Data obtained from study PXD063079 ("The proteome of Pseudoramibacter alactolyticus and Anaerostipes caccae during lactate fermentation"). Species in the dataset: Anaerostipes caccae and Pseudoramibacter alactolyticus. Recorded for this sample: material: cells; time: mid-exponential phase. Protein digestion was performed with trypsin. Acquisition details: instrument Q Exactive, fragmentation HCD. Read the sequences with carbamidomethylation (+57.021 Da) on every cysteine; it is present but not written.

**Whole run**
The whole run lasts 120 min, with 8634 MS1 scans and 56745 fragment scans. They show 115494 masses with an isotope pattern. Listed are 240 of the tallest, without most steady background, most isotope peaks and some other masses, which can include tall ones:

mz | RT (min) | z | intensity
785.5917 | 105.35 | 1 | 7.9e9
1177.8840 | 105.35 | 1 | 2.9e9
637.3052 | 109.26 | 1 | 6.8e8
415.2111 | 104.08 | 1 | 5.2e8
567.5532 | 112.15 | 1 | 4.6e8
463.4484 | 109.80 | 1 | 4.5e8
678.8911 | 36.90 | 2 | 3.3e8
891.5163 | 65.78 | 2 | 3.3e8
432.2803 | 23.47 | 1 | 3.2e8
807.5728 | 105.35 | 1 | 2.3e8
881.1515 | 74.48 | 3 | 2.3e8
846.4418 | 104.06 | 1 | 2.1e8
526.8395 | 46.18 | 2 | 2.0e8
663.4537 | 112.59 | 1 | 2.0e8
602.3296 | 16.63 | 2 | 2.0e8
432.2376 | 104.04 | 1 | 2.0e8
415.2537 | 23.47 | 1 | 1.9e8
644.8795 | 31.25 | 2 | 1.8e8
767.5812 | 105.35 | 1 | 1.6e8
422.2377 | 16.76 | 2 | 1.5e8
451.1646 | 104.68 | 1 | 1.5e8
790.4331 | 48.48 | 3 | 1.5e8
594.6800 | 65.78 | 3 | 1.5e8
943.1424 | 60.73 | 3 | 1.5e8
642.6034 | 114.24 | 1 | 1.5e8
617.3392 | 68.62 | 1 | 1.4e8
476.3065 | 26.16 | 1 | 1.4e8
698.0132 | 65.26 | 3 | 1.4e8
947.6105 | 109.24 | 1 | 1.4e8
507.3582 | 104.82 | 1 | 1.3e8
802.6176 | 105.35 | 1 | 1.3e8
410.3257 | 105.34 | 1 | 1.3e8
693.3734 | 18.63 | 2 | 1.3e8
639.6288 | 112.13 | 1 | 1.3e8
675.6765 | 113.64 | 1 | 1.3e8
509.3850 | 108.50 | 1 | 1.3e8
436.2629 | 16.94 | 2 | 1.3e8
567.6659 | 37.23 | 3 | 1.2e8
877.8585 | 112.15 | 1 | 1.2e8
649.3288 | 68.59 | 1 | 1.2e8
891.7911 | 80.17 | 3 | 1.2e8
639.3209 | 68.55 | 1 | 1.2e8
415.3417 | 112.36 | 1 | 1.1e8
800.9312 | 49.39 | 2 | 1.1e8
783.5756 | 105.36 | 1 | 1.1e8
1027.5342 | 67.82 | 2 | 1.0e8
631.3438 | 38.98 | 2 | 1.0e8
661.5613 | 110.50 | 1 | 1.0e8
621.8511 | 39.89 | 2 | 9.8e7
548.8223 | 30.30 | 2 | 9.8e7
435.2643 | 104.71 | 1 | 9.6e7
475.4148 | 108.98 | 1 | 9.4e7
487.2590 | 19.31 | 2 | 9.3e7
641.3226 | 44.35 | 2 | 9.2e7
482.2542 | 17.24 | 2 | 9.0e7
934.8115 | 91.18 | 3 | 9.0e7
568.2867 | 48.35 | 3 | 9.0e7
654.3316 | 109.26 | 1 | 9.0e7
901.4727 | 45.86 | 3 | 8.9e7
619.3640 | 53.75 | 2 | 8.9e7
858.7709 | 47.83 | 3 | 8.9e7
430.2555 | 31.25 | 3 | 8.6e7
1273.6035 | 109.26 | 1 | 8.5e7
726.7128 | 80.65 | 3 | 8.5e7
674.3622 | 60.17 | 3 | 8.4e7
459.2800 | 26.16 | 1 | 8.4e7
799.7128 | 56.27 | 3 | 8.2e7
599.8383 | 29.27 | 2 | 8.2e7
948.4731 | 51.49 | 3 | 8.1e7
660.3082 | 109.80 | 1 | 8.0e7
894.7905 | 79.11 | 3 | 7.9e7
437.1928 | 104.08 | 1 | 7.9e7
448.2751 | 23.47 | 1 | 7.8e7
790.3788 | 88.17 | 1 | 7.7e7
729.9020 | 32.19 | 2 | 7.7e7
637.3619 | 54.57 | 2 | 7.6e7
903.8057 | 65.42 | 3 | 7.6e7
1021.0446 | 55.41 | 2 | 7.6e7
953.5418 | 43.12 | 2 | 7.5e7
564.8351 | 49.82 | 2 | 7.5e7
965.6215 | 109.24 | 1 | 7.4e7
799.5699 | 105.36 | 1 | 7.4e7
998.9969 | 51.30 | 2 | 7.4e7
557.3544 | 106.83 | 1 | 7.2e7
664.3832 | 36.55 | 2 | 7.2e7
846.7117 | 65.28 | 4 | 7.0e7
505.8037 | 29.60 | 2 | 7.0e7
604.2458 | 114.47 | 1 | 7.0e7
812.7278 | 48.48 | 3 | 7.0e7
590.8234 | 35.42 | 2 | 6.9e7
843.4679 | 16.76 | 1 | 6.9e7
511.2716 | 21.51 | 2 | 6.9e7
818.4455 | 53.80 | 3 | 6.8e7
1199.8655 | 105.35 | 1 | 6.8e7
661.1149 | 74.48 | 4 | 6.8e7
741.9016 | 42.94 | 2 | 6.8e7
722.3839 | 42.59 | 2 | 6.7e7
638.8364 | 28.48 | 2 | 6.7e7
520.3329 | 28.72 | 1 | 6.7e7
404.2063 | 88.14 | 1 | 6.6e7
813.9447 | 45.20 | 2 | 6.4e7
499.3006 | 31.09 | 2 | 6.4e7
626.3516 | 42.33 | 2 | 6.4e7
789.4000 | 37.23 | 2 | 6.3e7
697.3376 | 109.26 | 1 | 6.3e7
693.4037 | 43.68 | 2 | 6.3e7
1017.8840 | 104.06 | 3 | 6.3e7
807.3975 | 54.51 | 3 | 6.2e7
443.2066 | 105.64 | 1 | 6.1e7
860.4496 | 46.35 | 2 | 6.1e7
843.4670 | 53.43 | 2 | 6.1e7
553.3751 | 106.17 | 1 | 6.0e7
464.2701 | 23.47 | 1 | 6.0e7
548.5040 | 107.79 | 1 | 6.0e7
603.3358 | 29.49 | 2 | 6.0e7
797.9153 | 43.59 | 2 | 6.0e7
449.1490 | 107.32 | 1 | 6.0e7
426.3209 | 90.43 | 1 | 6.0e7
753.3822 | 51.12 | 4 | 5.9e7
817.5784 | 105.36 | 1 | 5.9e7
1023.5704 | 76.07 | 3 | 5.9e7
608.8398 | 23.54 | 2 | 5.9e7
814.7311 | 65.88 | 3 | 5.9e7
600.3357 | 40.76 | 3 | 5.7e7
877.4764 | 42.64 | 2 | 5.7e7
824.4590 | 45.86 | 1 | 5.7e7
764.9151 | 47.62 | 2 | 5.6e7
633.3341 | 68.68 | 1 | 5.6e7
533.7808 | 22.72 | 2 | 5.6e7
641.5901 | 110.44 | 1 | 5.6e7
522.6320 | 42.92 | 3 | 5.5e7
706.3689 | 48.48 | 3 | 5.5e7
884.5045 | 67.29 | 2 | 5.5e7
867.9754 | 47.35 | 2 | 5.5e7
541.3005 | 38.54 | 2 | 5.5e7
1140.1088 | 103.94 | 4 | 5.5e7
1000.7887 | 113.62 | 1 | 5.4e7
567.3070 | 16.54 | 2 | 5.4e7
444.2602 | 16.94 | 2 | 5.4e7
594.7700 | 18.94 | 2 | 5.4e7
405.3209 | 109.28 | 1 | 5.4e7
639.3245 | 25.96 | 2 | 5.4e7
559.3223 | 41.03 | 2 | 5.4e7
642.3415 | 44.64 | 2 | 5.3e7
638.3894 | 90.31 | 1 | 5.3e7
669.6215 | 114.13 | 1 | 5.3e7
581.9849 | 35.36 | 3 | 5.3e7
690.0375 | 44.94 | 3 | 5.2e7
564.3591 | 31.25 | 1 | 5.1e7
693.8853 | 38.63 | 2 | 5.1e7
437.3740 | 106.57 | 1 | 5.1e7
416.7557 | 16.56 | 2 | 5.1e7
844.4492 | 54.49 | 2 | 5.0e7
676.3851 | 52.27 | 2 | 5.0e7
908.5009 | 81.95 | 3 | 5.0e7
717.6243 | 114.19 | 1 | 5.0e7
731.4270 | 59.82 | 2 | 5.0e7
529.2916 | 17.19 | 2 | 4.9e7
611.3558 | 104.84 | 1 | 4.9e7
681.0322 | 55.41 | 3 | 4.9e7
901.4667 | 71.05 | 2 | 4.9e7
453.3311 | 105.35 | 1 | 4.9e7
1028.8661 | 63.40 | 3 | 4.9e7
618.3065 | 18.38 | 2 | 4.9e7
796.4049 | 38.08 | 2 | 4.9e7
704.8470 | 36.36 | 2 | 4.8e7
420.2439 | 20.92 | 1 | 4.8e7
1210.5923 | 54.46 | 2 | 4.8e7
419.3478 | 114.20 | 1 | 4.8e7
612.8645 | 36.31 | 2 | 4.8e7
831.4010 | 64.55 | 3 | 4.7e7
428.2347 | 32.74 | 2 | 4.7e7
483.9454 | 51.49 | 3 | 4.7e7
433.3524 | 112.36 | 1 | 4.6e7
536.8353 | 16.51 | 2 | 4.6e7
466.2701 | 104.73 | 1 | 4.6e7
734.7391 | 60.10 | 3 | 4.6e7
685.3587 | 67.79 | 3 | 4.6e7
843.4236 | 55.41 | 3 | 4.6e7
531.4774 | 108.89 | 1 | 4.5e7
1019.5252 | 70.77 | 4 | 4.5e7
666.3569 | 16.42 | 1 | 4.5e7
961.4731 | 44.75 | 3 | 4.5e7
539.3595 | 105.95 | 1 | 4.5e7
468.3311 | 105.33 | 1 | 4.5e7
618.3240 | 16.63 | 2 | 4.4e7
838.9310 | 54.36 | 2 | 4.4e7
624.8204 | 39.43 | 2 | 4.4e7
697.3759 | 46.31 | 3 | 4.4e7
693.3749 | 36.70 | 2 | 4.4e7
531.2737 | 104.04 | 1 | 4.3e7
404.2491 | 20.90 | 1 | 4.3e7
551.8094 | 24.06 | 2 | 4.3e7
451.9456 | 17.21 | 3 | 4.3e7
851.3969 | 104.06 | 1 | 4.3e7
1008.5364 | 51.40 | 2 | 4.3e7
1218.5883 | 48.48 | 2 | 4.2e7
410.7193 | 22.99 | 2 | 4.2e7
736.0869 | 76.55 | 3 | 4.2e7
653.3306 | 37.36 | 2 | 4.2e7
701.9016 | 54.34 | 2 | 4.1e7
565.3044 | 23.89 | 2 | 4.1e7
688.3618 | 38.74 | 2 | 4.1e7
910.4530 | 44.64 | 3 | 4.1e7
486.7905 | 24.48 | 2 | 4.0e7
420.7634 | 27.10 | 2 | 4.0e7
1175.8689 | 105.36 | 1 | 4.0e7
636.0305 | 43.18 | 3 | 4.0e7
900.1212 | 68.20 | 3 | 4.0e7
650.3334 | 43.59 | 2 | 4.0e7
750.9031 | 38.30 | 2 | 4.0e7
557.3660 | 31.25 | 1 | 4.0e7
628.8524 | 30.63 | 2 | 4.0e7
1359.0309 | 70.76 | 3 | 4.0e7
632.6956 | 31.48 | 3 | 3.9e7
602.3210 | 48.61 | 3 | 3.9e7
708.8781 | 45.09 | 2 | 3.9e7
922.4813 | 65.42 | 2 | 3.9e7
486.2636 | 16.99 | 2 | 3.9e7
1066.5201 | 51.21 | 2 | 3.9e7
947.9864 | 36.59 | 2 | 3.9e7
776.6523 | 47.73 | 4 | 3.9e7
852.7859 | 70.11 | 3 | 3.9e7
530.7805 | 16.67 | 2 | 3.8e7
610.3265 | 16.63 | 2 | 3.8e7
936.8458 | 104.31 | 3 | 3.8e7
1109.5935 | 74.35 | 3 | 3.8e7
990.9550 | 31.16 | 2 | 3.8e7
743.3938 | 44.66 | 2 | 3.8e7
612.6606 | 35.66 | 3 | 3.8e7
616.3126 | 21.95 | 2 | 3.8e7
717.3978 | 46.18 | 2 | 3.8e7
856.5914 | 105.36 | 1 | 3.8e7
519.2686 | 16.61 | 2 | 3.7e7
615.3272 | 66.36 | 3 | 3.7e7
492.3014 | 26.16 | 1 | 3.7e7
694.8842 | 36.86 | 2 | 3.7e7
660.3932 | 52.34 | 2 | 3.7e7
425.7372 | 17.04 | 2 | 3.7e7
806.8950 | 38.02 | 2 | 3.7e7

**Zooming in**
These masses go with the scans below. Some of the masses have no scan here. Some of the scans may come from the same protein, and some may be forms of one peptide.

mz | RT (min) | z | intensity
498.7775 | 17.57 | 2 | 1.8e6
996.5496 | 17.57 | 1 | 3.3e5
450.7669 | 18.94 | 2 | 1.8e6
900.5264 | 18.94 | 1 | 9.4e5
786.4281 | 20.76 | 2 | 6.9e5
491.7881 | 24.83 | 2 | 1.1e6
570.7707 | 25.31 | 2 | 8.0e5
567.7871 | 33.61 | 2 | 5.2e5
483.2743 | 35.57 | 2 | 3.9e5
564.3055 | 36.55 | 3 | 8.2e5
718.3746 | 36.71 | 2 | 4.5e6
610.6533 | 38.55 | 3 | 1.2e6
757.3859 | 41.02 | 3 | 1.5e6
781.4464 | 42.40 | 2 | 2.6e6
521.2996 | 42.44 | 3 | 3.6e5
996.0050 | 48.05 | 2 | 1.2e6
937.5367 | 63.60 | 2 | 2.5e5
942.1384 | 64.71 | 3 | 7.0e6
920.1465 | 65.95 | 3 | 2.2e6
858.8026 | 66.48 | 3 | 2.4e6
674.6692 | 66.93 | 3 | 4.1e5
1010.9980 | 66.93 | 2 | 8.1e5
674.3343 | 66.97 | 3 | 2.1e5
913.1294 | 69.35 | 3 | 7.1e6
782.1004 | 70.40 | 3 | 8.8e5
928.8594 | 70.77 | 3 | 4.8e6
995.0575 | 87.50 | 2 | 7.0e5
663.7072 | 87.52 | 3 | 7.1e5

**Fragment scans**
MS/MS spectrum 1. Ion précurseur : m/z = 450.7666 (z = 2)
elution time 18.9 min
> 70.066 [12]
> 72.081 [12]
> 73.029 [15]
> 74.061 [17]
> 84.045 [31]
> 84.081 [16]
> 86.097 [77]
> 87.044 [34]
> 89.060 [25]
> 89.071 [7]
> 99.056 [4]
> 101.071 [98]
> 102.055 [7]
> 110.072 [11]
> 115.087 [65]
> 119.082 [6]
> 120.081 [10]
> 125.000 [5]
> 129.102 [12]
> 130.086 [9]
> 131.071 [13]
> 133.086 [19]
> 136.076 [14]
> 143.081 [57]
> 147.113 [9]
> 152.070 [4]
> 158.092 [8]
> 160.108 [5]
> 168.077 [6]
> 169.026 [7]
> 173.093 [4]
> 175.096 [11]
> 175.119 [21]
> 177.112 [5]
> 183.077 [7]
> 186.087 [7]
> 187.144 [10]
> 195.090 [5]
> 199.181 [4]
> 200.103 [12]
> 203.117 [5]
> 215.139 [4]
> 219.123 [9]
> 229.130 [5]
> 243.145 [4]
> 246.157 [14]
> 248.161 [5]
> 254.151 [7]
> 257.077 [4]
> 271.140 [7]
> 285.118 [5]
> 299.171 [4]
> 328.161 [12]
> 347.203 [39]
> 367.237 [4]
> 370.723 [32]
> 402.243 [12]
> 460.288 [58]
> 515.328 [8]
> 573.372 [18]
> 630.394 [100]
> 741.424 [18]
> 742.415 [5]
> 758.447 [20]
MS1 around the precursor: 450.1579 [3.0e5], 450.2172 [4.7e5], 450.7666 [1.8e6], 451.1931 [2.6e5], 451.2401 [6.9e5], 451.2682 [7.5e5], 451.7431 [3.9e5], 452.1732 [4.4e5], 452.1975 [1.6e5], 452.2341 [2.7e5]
Top candidate: AAQGILTAR
Assignment confidence: confident, 99%
Protein: Pyruvate, phosphate dikinase (ppdK, E6MEY3)
Interpreted peaks: {"y1": 175.119, "y2": 246.157, "y3": 347.203, "y4": 460.288, "y5": 573.372, "y6": 630.394, "y7": 758.447, "b2": 143.081, "b3": 271.140, "b4": 328.161, "y1-NH3": 158.092, "y2-NH3": 229.130, "y7-NH3": 741.424, "y7-H2O^2": 370.723, "a2": 115.087, "a3": 243.145, "internal TA": 173.093, "internal QG": 186.087, "internal LT-CO": 187.144, "internal AQ": 200.103, "internal LT": 215.139, "internal QGI": 299.171, "imm T": 74.061, "imm Q-NH3": 84.045, "imm L/I": 86.097, "imm Q": 101.071}

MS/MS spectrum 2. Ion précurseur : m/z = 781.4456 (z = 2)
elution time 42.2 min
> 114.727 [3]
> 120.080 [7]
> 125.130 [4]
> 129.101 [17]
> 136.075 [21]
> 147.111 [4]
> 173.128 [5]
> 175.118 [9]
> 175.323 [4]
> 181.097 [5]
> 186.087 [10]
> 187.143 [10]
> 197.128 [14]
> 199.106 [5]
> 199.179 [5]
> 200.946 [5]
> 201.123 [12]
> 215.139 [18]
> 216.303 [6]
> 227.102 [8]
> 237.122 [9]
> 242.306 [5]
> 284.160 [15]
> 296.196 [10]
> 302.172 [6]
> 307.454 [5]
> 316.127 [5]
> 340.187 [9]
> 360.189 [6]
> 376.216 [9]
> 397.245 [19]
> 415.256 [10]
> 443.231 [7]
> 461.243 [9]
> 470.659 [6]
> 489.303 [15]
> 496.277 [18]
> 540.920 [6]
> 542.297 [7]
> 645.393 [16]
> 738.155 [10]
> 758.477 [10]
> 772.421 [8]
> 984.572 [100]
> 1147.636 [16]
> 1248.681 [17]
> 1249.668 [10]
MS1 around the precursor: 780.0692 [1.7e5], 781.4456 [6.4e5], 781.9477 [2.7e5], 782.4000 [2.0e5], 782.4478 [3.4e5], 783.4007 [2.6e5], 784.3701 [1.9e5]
Top candidate: LTVTYPEIGVIQTK
Assignment confidence: confident, 99%
Protein: Pyruvate, phosphate dikinase (ppdK, E6MEY3)
Interpreted peaks: {"y1": 147.111, "y3": 376.216, "y4": 489.303, "y6": 645.393, "y7": 758.477, "y9": 984.572, "y10": 1147.636, "y11": 1248.681, "b2": 215.139, "b4": 415.256, "y1-H2O": 129.101, "b2-H2O": 197.128, "b3-H2O": 296.196, "b4-H2O": 397.245, "a2": 187.143, "internal TV-CO": 173.128, "internal PE-CO": 199.106, "internal TV": 201.123, "internal PE": 227.102, "internal TVT-H2O": 284.160, "internal TVT": 302.172, "internal PEI": 340.187, "internal PEIGV": 496.277, "imm Y": 136.075}

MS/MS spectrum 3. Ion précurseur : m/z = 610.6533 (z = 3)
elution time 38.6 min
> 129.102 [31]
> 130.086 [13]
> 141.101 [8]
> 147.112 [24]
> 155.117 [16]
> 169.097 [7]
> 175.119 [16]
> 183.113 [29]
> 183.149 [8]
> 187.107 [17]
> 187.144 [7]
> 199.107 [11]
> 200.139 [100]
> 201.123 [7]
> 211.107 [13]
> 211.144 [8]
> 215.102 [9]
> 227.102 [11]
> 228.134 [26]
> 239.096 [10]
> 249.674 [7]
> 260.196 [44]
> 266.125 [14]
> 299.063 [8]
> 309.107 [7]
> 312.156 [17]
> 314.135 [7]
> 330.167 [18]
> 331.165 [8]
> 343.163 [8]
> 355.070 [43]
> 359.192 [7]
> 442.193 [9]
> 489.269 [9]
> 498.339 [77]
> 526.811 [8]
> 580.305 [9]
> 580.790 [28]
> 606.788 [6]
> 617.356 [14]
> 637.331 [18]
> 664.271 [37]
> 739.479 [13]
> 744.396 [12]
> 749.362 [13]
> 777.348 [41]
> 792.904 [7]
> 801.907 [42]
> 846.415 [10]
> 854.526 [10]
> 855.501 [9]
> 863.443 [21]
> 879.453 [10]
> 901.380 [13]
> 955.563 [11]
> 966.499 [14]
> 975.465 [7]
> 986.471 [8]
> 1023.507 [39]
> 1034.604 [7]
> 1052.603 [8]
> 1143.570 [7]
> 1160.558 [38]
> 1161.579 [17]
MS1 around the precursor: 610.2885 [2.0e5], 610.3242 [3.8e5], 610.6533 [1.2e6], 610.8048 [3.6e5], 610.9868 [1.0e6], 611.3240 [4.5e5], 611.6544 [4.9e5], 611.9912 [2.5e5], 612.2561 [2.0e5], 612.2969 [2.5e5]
Top candidate: NLDTLLHGSFDKNDLK
Assignment confidence: confident, 99%
Protein: Pyruvate, phosphate dikinase (ppdK, E6MEY3)
Interpreted peaks: {"y1": 147.112, "y2": 260.196, "y4": 489.269, "y5": 617.356, "y7": 879.453, "y8": 966.499, "y9": 1023.507, "y10": 1160.558, "y10^2": 580.790, "y11^2": 637.331, "y13^2": 744.396, "y14^2": 801.907, "b2": 228.134, "b3": 343.163, "y1-H2O": 129.102, "y1-NH3": 130.086, "y14-H2O^2": 792.904, "b2-NH3": 211.107, "a2": 200.139, "internal LDT-H2O": 312.156, "internal LDT": 330.167}

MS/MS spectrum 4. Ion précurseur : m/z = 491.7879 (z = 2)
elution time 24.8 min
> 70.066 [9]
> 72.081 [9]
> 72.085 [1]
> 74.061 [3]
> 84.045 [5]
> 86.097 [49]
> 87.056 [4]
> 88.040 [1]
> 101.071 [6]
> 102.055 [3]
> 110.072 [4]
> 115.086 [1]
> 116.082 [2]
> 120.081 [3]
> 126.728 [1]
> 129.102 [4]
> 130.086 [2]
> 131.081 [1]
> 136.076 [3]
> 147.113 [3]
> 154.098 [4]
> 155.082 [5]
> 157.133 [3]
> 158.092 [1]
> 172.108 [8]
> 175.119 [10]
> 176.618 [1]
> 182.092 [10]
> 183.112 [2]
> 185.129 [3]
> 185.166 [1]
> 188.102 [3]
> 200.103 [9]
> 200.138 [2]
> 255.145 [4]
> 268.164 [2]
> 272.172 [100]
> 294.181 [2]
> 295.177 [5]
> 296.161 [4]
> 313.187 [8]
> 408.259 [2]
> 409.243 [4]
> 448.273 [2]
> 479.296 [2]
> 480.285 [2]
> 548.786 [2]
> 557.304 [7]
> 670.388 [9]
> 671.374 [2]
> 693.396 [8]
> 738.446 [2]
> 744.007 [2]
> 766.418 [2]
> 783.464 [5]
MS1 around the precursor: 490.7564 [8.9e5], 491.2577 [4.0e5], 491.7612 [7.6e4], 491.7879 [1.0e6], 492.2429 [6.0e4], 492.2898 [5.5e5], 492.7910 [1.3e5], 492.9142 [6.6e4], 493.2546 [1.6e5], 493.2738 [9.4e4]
Top candidate: QAILAVDPR
Assignment confidence: confident, 99%
Protein: Pyruvate, phosphate dikinase (ppdK, E6MEY3)
Interpreted peaks: {"y1": 175.119, "y2": 272.172, "y5": 557.304, "y6": 670.388, "b2": 200.103, "b3": 313.187, "y1-NH3": 158.092, "y2-NH3": 255.145, "b2-H2O": 182.092, "b3-H2O": 295.177, "b3-NH3": 296.161, "b4-H2O": 408.259, "b4-NH3": 409.243, "b5-H2O": 479.296, "b5-NH3": 480.285, "b7-H2O": 693.396, "a1": 101.071, "a2": 172.108, "internal AI-CO": 157.133, "internal AI": 185.129, "imm P": 70.066, "imm V": 72.081, "imm Q-NH3": 84.045, "imm L/I": 86.097, "imm D": 88.040}

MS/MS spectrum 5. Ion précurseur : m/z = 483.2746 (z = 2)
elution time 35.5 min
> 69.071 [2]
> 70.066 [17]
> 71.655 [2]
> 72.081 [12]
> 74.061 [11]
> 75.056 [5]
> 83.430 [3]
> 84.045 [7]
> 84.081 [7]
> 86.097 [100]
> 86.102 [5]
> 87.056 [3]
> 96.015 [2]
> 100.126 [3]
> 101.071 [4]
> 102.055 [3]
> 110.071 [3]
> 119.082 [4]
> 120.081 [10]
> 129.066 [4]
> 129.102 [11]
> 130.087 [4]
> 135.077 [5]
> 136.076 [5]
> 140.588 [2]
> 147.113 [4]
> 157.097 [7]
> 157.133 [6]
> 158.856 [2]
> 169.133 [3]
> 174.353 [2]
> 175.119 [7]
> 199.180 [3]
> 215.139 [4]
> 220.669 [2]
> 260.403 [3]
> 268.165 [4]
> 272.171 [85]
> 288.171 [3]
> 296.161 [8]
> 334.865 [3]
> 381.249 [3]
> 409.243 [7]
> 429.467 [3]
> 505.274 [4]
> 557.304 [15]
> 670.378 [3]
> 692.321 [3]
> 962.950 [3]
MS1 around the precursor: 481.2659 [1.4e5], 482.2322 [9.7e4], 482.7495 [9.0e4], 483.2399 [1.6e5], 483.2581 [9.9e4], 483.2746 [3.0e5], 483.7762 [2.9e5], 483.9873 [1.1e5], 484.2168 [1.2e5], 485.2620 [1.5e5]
Compared with scan 4, the neutral mass is about 17.03 Da lighter. The peaks in common include scan 4's y1, y2 and y5. Shifted by that mass: scan 4's b3 to 296.161.
Top candidate: (pyro)-QAILAVDPR
Assignment confidence: probable, 90%
Protein: Pyruvate, phosphate dikinase (ppdK, E6MEY3)
Interpreted peaks: {"y1": 175.119, "y2": 272.171, "y5": 557.304, "b3": 296.161, "b4": 409.243, "a1": 84.045, "a3": 268.165, "a4": 381.249, "imm P": 70.066, "imm V": 72.081, "imm L/I": 86.097, "imm Q": 101.071}

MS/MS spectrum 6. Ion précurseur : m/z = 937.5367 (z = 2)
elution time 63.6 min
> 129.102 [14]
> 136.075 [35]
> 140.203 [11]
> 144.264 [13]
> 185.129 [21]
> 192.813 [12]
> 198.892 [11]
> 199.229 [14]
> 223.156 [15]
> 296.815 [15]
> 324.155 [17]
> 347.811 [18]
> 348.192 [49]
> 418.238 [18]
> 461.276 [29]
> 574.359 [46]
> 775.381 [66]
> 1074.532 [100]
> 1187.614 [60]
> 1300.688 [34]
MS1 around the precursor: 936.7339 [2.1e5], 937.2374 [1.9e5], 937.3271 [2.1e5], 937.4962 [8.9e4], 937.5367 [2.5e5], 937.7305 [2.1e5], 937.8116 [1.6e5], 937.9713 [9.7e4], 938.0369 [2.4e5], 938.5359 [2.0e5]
Top candidate: IAYLLLIGELPSDESLK
Assignment confidence: probable, 90%
Protein: Citrate synthase (HMP0721_0552, E6MEW9)
Interpreted peaks: {"y7": 775.381, "y10": 1074.532, "y11": 1187.614, "y12": 1300.688, "b2": 185.129, "b3": 348.192, "b4": 461.276, "b5": 574.359, "y1-H2O": 129.102, "imm Y": 136.075}

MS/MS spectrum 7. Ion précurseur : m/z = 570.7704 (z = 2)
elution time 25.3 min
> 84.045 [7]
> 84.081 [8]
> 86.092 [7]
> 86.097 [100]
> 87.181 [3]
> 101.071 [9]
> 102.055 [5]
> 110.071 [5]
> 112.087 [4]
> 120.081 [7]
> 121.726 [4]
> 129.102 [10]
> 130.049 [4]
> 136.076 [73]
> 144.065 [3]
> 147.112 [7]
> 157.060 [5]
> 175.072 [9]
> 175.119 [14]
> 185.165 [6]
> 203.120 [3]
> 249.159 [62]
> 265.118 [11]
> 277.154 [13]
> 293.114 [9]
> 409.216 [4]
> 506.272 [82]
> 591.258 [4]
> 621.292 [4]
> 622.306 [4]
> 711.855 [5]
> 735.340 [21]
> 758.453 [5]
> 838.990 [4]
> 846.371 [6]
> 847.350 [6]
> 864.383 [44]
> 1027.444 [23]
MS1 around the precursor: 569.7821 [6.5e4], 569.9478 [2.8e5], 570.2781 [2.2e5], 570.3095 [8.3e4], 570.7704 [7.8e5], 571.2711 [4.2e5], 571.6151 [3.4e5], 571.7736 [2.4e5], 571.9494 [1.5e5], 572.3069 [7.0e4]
Top candidate: IYENDPFSR
Assignment confidence: confident, 99%
Protein: Pyruvate, phosphate dikinase (ppdK, E6MEY3)
Interpreted peaks: {"y1": 175.119, "y3": 409.216, "y4": 506.272, "y5": 621.292, "y6": 735.340, "y7": 864.383, "y8": 1027.444, "b2": 277.154, "y7-H2O": 846.371, "y7-NH3": 847.350, "a2": 249.159, "internal YE-CO": 265.118, "internal YE": 293.114, "imm E-H2O": 84.045, "imm L/I": 86.097, "imm E": 102.055, "imm R-NH3": 112.087, "imm F": 120.081, "imm Y": 136.076}

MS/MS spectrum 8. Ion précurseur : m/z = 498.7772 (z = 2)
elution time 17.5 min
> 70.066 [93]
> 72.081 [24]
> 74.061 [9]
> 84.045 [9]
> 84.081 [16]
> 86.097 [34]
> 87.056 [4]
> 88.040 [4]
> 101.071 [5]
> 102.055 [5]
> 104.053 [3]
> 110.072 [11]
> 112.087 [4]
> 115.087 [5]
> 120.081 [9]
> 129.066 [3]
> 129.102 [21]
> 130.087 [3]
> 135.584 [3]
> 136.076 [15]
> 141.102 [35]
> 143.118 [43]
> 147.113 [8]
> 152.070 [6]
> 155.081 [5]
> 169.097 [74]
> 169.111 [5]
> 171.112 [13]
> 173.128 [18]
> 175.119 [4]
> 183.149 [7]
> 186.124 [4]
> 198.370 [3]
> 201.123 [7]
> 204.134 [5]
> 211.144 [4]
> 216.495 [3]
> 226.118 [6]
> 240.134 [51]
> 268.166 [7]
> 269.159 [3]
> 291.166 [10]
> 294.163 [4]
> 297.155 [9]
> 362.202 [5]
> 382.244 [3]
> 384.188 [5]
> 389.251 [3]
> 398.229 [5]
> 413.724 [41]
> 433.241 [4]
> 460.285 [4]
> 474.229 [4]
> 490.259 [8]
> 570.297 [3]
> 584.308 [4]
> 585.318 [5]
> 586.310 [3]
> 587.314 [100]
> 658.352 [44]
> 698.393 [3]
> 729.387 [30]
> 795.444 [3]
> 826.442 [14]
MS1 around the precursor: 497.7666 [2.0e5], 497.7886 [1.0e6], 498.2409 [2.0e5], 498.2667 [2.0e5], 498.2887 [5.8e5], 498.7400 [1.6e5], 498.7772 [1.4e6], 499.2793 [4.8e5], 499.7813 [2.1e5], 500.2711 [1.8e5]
Top candidate: GLPAAPGAASGK
Assignment confidence: confident, 99%
Protein: Pyruvate, phosphate dikinase (ppdK, E6MEY3)
Interpreted peaks: {"y1": 147.113, "y2": 204.134, "y3": 291.166, "y4": 362.202, "y5": 433.241, "y6": 490.259, "y7": 587.314, "y7^2": 294.163, "y8": 658.352, "y9": 729.387, "y10": 826.442, "y10^2": 413.724, "b2": 171.112, "b3": 268.166, "y1-H2O": 129.102, "y1-NH3": 130.087, "y2-H2O": 186.124, "a2": 143.118, "internal GA-CO": 101.071, "internal GA": 129.066, "internal PA-CO": 141.102, "internal PG": 155.081, "internal PA": 169.097, "internal LP-CO": 183.149, "internal LP": 211.144, "internal APG": 226.118, "internal PAA": 240.134, "internal AAPG": 297.155, "internal PGAAS": 384.188, "imm P": 70.066, "imm K-NH3": 84.081, "imm L/I": 86.097}

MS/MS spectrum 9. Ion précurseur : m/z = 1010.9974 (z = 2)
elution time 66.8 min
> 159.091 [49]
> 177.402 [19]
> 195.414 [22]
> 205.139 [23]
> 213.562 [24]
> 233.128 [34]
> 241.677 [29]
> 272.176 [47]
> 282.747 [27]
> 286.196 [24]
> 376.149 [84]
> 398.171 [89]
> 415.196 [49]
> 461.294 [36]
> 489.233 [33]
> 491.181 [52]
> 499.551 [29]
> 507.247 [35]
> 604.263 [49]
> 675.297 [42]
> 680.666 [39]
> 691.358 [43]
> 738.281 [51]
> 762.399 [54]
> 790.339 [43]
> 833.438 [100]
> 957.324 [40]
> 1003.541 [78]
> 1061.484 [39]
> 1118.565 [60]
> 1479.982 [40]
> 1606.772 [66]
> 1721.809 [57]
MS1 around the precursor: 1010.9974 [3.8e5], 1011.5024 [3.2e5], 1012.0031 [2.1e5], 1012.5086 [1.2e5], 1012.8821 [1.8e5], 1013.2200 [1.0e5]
Top candidate: WLDPYDLDAVAAAIDGSTK
Assignment confidence: confident, 99%
Protein: O-acetylhomoserine aminocarboxypropyltransferase/cysteine synthase (HMP0721_1186, E6MGQ3)
Interpreted peaks: {"y5": 507.247, "y7": 691.358, "y8": 762.399, "y9": 833.438, "y11": 1003.541, "y12": 1118.565, "y16": 1606.772, "y17": 1721.809, "b3": 415.196, "b6": 790.339, "y5-H2O": 489.233, "a2": 272.176, "internal DPY": 376.149, "internal PYDLD": 604.263, "internal PYDLDA": 675.297, "imm W": 159.091}

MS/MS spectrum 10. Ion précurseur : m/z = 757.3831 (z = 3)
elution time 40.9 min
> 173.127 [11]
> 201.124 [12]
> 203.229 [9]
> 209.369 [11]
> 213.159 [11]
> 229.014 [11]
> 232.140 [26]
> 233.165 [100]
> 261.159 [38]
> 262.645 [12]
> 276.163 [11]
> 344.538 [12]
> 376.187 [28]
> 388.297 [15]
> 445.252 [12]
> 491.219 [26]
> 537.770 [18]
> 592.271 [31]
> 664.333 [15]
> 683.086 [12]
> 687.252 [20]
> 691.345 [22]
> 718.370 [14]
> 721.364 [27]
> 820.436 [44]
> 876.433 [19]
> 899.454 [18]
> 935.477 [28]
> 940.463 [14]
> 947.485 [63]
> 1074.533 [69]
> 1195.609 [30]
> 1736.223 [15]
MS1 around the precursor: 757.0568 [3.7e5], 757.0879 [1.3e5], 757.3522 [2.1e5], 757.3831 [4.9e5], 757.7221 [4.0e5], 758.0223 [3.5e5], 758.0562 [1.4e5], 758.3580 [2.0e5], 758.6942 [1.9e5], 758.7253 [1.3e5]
Top candidate: FLDPPLHEFVPTDEEDIKK as its M+1 isotope
Assignment confidence: probable, 90%
Protein: Pyruvate, phosphate dikinase (ppdK, E6MEY3)
Interpreted peaks: {"y3": 388.297, "y7": 876.433, "y9": 1074.533, "y9^2": 537.770, "y16^2": 947.485, "b2": 261.159, "b3": 376.187, "b7": 820.436, "b10": 1195.609, "a2": 233.165, "internal PTDEED": 687.252, "internal PPLHEF": 721.364}

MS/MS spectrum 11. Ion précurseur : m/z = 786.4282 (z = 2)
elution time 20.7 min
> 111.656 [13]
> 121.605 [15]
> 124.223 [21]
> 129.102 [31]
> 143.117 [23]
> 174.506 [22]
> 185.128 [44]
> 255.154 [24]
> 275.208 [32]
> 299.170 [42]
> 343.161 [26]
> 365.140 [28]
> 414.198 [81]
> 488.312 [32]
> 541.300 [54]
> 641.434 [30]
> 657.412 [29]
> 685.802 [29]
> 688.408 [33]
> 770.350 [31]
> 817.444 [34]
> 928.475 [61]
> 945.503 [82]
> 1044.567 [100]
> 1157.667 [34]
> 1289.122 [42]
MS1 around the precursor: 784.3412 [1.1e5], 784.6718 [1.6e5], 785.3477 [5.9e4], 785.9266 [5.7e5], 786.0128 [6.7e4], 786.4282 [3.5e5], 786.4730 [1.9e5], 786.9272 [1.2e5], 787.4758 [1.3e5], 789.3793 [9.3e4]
Top candidate: IANDLVQEGQIDKK as its M+1 isotope
Assignment confidence: confident, 99%
Protein: Pyruvate, phosphate dikinase (ppdK, E6MEY3)
Interpreted peaks: {"y2": 275.208, "y6": 688.408, "y7": 817.444, "y8": 945.503, "y9": 1044.567, "y10": 1157.667, "b2": 185.128, "b3": 299.170, "b4": 414.198, "y1-H2O": 129.102, "y8-NH3": 928.475, "internal NDL": 343.161}

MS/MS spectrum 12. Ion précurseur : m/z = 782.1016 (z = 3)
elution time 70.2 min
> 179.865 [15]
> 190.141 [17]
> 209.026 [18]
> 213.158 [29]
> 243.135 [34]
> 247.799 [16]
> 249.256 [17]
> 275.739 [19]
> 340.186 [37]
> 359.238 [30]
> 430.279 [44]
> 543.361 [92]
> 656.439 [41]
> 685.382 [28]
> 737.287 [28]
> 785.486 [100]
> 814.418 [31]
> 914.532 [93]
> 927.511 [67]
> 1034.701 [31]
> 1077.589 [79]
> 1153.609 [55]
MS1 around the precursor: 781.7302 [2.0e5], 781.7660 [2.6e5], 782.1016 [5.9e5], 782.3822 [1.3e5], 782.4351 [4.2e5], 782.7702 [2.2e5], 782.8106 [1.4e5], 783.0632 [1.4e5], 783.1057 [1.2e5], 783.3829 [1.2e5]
Top candidate: IESIKENLPEIYEELIAIAR as its M+1 isotope
Assignment confidence: confident, 99%
Protein: Pyruvate, phosphate dikinase (ppdK, E6MEY3)
Interpreted peaks: {"y3": 359.238, "y4": 430.279, "y5": 543.361, "y6": 656.439, "y7": 785.486, "y8": 914.532, "y9": 1077.589, "b2": 243.135, "b7": 814.418, "b8": 927.511, "b10": 1153.609, "internal LPE": 340.186}

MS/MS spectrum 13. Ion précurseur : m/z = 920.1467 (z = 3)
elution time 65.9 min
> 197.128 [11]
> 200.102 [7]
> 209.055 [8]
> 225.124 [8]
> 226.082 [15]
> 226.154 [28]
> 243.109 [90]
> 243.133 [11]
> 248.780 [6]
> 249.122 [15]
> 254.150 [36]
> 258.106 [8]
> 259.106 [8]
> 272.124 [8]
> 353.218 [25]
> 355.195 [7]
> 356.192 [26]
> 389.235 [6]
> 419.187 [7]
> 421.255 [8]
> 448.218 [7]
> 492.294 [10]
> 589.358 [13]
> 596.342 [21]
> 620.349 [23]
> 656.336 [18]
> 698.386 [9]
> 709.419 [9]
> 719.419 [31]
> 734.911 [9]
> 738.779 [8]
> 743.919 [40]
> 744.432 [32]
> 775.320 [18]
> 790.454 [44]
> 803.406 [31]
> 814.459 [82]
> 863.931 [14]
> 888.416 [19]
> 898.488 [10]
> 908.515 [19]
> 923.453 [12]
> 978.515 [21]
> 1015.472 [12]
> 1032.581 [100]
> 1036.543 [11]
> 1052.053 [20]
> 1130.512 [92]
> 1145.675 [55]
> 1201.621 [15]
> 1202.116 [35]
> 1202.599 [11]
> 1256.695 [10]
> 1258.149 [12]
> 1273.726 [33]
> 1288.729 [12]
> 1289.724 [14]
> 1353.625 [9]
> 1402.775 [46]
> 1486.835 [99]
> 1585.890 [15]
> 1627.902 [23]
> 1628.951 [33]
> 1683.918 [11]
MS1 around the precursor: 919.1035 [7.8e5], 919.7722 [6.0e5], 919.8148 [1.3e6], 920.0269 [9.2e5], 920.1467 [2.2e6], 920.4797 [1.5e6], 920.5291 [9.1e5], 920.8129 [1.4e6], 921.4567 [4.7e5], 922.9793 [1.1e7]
Top candidate: NQIGKDFPDDPKEQLIEAVQAVFR as its M+1 isotope
Assignment confidence: confident, 99%
Protein: Pyruvate, phosphate dikinase (ppdK, E6MEY3)
Interpreted peaks: {"y3": 421.255, "y4": 492.294, "y5": 620.349, "y6": 719.419, "y7": 790.454, "y9": 1032.581, "y10": 1145.675, "y11": 1273.726, "y12": 1402.775, "y14": 1627.902, "y14^2": 814.459, "y21^2": 1201.621, "y22^2": 1258.149, "b2": 243.109, "b3": 356.192, "b6": 656.336, "b7": 803.406, "b9": 1015.472, "b10": 1130.512, "y11-NH3": 1256.695, "b2-NH3": 226.082, "internal QA": 200.102, "internal IE-H2O": 225.124, "internal PK": 226.154, "internal IE": 243.133, "internal EQ": 258.106, "internal PKE": 355.195, "internal GKDF": 448.218, "internal PKEQL": 596.342, "internal PKEQLI": 709.419, "y21^2 13C": 1202.116}

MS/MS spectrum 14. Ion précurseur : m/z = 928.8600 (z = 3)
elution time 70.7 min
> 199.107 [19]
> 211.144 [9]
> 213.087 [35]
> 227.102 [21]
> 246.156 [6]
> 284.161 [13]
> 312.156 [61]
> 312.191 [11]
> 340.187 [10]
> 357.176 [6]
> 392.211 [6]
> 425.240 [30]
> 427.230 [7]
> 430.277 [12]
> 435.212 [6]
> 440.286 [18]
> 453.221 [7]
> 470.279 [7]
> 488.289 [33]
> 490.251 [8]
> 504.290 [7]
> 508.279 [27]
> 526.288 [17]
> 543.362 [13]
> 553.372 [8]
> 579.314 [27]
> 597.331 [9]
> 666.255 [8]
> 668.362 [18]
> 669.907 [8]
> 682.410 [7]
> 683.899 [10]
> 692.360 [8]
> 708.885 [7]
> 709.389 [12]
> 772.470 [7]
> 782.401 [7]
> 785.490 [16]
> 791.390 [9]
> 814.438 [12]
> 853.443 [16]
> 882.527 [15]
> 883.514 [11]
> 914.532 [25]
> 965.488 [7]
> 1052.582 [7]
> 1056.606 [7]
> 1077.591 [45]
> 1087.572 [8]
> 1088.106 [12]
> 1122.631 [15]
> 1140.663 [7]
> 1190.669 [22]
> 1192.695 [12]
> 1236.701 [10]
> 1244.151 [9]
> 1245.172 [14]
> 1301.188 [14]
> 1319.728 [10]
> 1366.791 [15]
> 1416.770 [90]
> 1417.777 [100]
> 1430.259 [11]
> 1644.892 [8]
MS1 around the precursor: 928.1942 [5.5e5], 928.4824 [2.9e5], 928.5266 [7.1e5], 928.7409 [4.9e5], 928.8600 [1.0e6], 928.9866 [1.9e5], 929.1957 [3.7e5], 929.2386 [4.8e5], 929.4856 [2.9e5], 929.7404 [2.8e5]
Top candidate: TPLKIESIKENLPEIYEELIAIAR as its M+2 isotope
Assignment confidence: confident, 99%
Protein: Pyruvate, phosphate dikinase (ppdK, E6MEY3)
Interpreted peaks: {"y2": 246.156, "y4": 430.277, "y5": 543.362, "y7": 785.490, "y8": 914.532, "y9": 1077.591, "y10": 1190.669, "y11": 1319.728, "y12": 1416.770, "y12^2": 708.885, "b2": 199.107, "b3": 312.191, "b4": 440.286, "b5": 553.372, "b6": 682.410, "b8": 882.527, "b12": 1366.791, "b12^2": 683.899, "b10-NH3": 1122.631, "internal LPE": 340.187, "internal ENL": 357.176, "y12^2 13C": 709.389, "y12 13C": 1417.777}

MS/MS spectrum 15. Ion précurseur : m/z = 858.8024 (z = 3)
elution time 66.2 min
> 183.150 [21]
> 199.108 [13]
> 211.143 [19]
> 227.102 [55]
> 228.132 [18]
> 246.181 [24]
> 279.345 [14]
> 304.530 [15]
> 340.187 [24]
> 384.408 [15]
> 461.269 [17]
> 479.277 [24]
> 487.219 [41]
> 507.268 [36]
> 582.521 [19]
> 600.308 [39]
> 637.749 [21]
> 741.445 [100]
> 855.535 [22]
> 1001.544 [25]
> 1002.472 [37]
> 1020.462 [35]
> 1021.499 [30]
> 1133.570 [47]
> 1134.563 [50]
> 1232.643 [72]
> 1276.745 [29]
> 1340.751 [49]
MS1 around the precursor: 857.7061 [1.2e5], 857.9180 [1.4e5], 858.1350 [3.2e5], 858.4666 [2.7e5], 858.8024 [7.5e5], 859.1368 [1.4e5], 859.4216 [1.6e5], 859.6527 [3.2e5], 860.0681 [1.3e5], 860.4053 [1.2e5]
Top candidate: VQAAHPEWTIVPEIM(ox)IPLIGDVK as its M+2 isotope
Assignment confidence: probable, 85%
Protein: Pyruvate, phosphate dikinase (ppdK, E6MEY3)
Interpreted peaks: {"y2": 246.181, "y7": 741.445, "y12": 1340.751, "b2": 228.132, "b5": 507.268, "b10": 1133.570, "b11": 1232.643, "y12-CH4SO": 1276.745, "b9-H2O": 1002.472, "internal IP-CO": 183.150, "internal PE-CO": 199.108, "internal IP": 211.143, "internal PE": 227.102, "internal PEI": 340.187, "internal PEIM(ox)": 487.219, "internal PEIM(ox)I": 600.308, "b10 13C": 1134.563}

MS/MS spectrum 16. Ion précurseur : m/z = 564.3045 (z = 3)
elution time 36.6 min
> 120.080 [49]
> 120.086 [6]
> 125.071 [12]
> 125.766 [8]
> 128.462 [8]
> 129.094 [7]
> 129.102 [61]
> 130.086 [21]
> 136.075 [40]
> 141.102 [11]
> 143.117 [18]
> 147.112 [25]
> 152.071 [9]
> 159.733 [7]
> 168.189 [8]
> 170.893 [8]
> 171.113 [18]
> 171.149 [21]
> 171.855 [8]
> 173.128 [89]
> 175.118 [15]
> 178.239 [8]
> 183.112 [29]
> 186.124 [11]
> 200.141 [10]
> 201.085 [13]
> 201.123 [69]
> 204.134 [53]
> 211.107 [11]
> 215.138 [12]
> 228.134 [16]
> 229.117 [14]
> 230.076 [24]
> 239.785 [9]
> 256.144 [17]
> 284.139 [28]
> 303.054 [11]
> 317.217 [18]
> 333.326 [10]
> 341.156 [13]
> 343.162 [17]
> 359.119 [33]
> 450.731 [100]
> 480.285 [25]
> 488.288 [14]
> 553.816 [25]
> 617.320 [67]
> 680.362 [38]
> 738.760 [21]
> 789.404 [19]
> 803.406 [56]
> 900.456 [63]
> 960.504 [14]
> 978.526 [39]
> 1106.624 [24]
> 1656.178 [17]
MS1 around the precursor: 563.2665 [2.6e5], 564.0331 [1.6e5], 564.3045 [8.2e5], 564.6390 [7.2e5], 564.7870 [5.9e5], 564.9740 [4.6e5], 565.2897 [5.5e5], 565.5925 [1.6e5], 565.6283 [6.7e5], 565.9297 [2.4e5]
Top candidate: INDEIKGQIAEYIGK
Assignment confidence: confident, 99%
Protein: Pyruvate, phosphate dikinase (ppdK, E6MEY3)
Interpreted peaks: {"y1": 147.112, "y2": 204.134, "y3": 317.217, "y4": 480.285, "y6": 680.362, "y9": 978.526, "y10": 1106.624, "y10^2": 553.816, "y14^2": 789.404, "b2": 228.134, "b3": 343.162, "y1-H2O": 129.102, "y1-NH3": 130.086, "y2-H2O": 186.124, "y9-H2O": 960.504, "b2-NH3": 211.107, "a2": 200.141, "internal NDE": 359.119, "imm Y": 136.075}

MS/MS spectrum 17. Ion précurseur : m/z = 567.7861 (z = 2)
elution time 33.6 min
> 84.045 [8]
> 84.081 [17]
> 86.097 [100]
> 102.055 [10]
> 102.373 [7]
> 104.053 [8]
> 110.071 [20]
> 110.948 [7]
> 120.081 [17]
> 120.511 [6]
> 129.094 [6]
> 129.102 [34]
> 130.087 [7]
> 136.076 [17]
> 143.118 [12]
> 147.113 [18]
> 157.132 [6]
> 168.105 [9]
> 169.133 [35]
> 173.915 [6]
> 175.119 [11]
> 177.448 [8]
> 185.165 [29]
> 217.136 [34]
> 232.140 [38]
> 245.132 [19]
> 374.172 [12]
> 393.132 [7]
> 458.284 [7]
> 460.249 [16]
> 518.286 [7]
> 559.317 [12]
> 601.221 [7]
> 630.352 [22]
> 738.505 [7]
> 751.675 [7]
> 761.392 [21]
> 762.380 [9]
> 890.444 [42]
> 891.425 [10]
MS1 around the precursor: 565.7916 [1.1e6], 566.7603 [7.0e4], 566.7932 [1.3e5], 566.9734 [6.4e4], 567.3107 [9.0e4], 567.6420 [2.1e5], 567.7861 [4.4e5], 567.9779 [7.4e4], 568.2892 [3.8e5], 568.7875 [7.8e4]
Top candidate: LMEMAVIDGR
Assignment confidence: confident, 99%
Protein: Pyruvate, phosphate dikinase (ppdK, E6MEY3)
Interpreted peaks: {"y1": 175.119, "y2": 232.140, "y4": 460.249, "y5": 559.317, "y6": 630.352, "y7": 761.392, "y8": 890.444, "b2": 245.132, "b3": 374.172, "a2": 217.136, "imm E-H2O": 84.045, "imm L/I": 86.097, "imm E": 102.055, "imm M": 104.053}

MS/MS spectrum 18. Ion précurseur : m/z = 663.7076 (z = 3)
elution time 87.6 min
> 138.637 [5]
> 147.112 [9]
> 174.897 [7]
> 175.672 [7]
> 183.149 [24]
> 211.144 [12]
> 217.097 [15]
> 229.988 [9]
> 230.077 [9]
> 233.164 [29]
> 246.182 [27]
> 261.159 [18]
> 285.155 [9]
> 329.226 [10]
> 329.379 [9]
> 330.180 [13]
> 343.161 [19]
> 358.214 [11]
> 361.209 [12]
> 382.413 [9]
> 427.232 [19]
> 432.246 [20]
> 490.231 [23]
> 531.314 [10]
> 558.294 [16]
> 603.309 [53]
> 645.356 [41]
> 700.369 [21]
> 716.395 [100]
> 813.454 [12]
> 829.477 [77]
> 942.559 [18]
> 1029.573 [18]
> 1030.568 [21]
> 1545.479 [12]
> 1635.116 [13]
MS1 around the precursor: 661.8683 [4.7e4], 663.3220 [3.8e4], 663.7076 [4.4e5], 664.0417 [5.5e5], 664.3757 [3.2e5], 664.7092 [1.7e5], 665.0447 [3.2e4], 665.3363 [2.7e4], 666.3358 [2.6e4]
Top candidate: FIDNLPIFSLLANVADVK
Assignment confidence: confident, 99%
Protein: O-acetylhomoserine aminocarboxypropyltransferase/cysteine synthase (HMP0721_1186, E6MGQ3)
Interpreted peaks: {"y1": 147.112, "y2": 246.182, "y3": 361.209, "y4": 432.246, "y5": 531.314, "y6": 645.356, "y7": 716.395, "y8": 829.477, "y9": 942.559, "b2": 261.159, "b4": 490.231, "b5": 603.309, "b6": 700.369, "b7": 813.454, "a2": 233.164, "internal LP-CO": 183.149, "internal LP": 211.144, "internal DN": 230.077, "internal ANV": 285.155, "internal IDN": 343.161, "internal PIF": 358.214}

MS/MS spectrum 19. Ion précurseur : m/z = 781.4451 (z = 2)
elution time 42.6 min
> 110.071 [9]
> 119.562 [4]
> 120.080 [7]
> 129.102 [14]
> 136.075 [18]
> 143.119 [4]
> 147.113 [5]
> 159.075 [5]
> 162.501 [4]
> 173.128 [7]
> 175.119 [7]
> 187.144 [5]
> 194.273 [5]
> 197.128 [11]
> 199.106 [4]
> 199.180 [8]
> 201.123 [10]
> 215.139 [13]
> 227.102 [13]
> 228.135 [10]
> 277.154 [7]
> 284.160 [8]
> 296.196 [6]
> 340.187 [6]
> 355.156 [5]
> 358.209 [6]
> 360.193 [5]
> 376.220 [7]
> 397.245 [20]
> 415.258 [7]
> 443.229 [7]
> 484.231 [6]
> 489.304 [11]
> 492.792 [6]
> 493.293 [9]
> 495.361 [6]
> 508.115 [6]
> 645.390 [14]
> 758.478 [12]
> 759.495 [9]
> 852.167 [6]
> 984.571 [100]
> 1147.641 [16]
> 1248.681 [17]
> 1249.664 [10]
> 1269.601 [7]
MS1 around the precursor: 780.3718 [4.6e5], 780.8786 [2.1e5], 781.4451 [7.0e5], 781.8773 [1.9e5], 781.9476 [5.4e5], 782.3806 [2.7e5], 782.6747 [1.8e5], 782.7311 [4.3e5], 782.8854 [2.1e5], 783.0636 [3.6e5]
Same precursor as scan 2 and at about the same time. Shared peaks include that scan's y1, y3, y4, y6, y7, y9, y10 and y11.
Top candidate: LTVTYPEIGVIQTK
Assignment confidence: confident, 99%
Protein: Pyruvate, phosphate dikinase (ppdK, E6MEY3)
Interpreted peaks: {"y1": 147.113, "y3": 376.220, "y4": 489.304, "y6": 645.390, "y7": 758.478, "y9": 984.571, "y9^2": 492.792, "y10": 1147.641, "y11": 1248.681, "b2": 215.139, "b4": 415.258, "y1-H2O": 129.102, "y3-H2O": 358.209, "b2-H2O": 197.128, "b3-H2O": 296.196, "b4-H2O": 397.245, "a2": 187.144, "internal TV-CO": 173.128, "internal PE-CO": 199.106, "internal TV": 201.123, "internal PE": 227.102, "internal PEI": 340.187, "imm Y": 136.075}

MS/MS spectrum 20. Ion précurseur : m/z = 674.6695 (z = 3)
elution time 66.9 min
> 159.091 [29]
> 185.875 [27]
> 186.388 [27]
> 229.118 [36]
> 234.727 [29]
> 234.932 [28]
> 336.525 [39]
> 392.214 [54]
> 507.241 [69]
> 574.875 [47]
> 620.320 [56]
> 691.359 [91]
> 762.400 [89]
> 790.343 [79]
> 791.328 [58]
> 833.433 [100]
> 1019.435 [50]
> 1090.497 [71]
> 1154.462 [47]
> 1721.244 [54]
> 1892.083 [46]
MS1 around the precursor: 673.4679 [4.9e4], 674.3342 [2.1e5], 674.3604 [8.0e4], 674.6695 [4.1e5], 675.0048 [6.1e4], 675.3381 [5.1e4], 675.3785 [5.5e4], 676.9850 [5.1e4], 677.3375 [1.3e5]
Top candidate: WLDPYDLDAVAAAIDGSTK as its M+1 isotope
Assignment confidence: probable, 90%
Protein: O-acetylhomoserine aminocarboxypropyltransferase/cysteine synthase (HMP0721_1186, E6MGQ3)
Interpreted peaks: {"y4": 392.214, "y5": 507.241, "y6": 620.320, "y7": 691.359, "y8": 762.400, "y9": 833.433, "b6": 790.343, "internal LD": 229.118, "imm W": 159.091}

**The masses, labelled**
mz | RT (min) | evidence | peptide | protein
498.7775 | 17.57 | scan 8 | GLPAAPGAASGK | ppdK
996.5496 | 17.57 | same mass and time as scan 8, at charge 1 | GLPAAPGAASGK | ppdK
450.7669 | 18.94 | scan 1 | AAQGILTAR | ppdK
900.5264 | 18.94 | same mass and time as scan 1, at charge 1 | AAQGILTAR | ppdK
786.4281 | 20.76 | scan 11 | IANDLVQEGQIDKK as its M+1 isotope | ppdK
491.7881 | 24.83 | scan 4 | QAILAVDPR | ppdK
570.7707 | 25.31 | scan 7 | IYENDPFSR | ppdK
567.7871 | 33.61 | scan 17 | LMEMAVIDGR | ppdK
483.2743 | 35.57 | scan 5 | (pyro)-QAILAVDPR | ppdK
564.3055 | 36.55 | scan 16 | INDEIKGQIAEYIGK | ppdK
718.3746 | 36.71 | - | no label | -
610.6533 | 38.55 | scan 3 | NLDTLLHGSFDKNDLK | ppdK
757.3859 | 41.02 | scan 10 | FLDPPLHEFVPTDEEDIKK as its M+1 isotope | ppdK
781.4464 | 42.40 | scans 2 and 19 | LTVTYPEIGVIQTK | ppdK
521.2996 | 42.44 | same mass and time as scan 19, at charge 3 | LTVTYPEIGVIQTK | ppdK
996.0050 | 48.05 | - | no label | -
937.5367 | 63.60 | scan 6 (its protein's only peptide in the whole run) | IAYLLLIGELPSDESLK | Citrate synthase (E6MEW9) (rests on one peptide)
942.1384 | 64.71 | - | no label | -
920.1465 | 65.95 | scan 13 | NQIGKDFPDDPKEQLIEAVQAVFR as its M+1 isotope | ppdK
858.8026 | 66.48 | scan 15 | VQAAHPEWTIVPEIM(ox)IPLIGDVK as its M+2 isotope | ppdK
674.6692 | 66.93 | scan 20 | WLDPYDLDAVAAAIDGSTK as its M+1 isotope | O-acetylhomoserine aminocarboxypropyltransferase/cysteine synthase (E6MGQ3)
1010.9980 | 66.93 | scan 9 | WLDPYDLDAVAAAIDGSTK | O-acetylhomoserine aminocarboxypropyltransferase/cysteine synthase (E6MGQ3)
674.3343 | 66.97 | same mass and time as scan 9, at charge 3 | WLDPYDLDAVAAAIDGSTK | O-acetylhomoserine aminocarboxypropyltransferase/cysteine synthase (E6MGQ3)
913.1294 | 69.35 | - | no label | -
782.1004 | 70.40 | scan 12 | IESIKENLPEIYEELIAIAR as its M+1 isotope | ppdK
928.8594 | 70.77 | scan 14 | TPLKIESIKENLPEIYEELIAIAR as its M+2 isotope | ppdK
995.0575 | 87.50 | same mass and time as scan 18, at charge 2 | FIDNLPIFSLLANVADVK | O-acetylhomoserine aminocarboxypropyltransferase/cysteine synthase (E6MGQ3)
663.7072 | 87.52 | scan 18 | FIDNLPIFSLLANVADVK | O-acetylhomoserine aminocarboxypropyltransferase/cysteine synthase (E6MGQ3)

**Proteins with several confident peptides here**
- Scans 1, 2, 3, 4, 5, 7, 8, 10, 11, 12, 13, 14, 15, 16, 17 and 19: 14 peptides of Pyruvate, phosphate dikinase (ppdK, E6MEY3). These scans cover residues 67-81, 199-222, 296-319, 358-396, 404-415, 450-458, 628-646, 679-692, 701-723, 805-813 and 822-831 of its 886 residues.
- Scans 9, 18 and 20: 2 peptides of O-acetylhomoserine aminocarboxypropyltransferase/cysteine synthase (HMP0721_1186, E6MGQ3). These scans cover residues 130-148 and 356-373 of its 426 residues.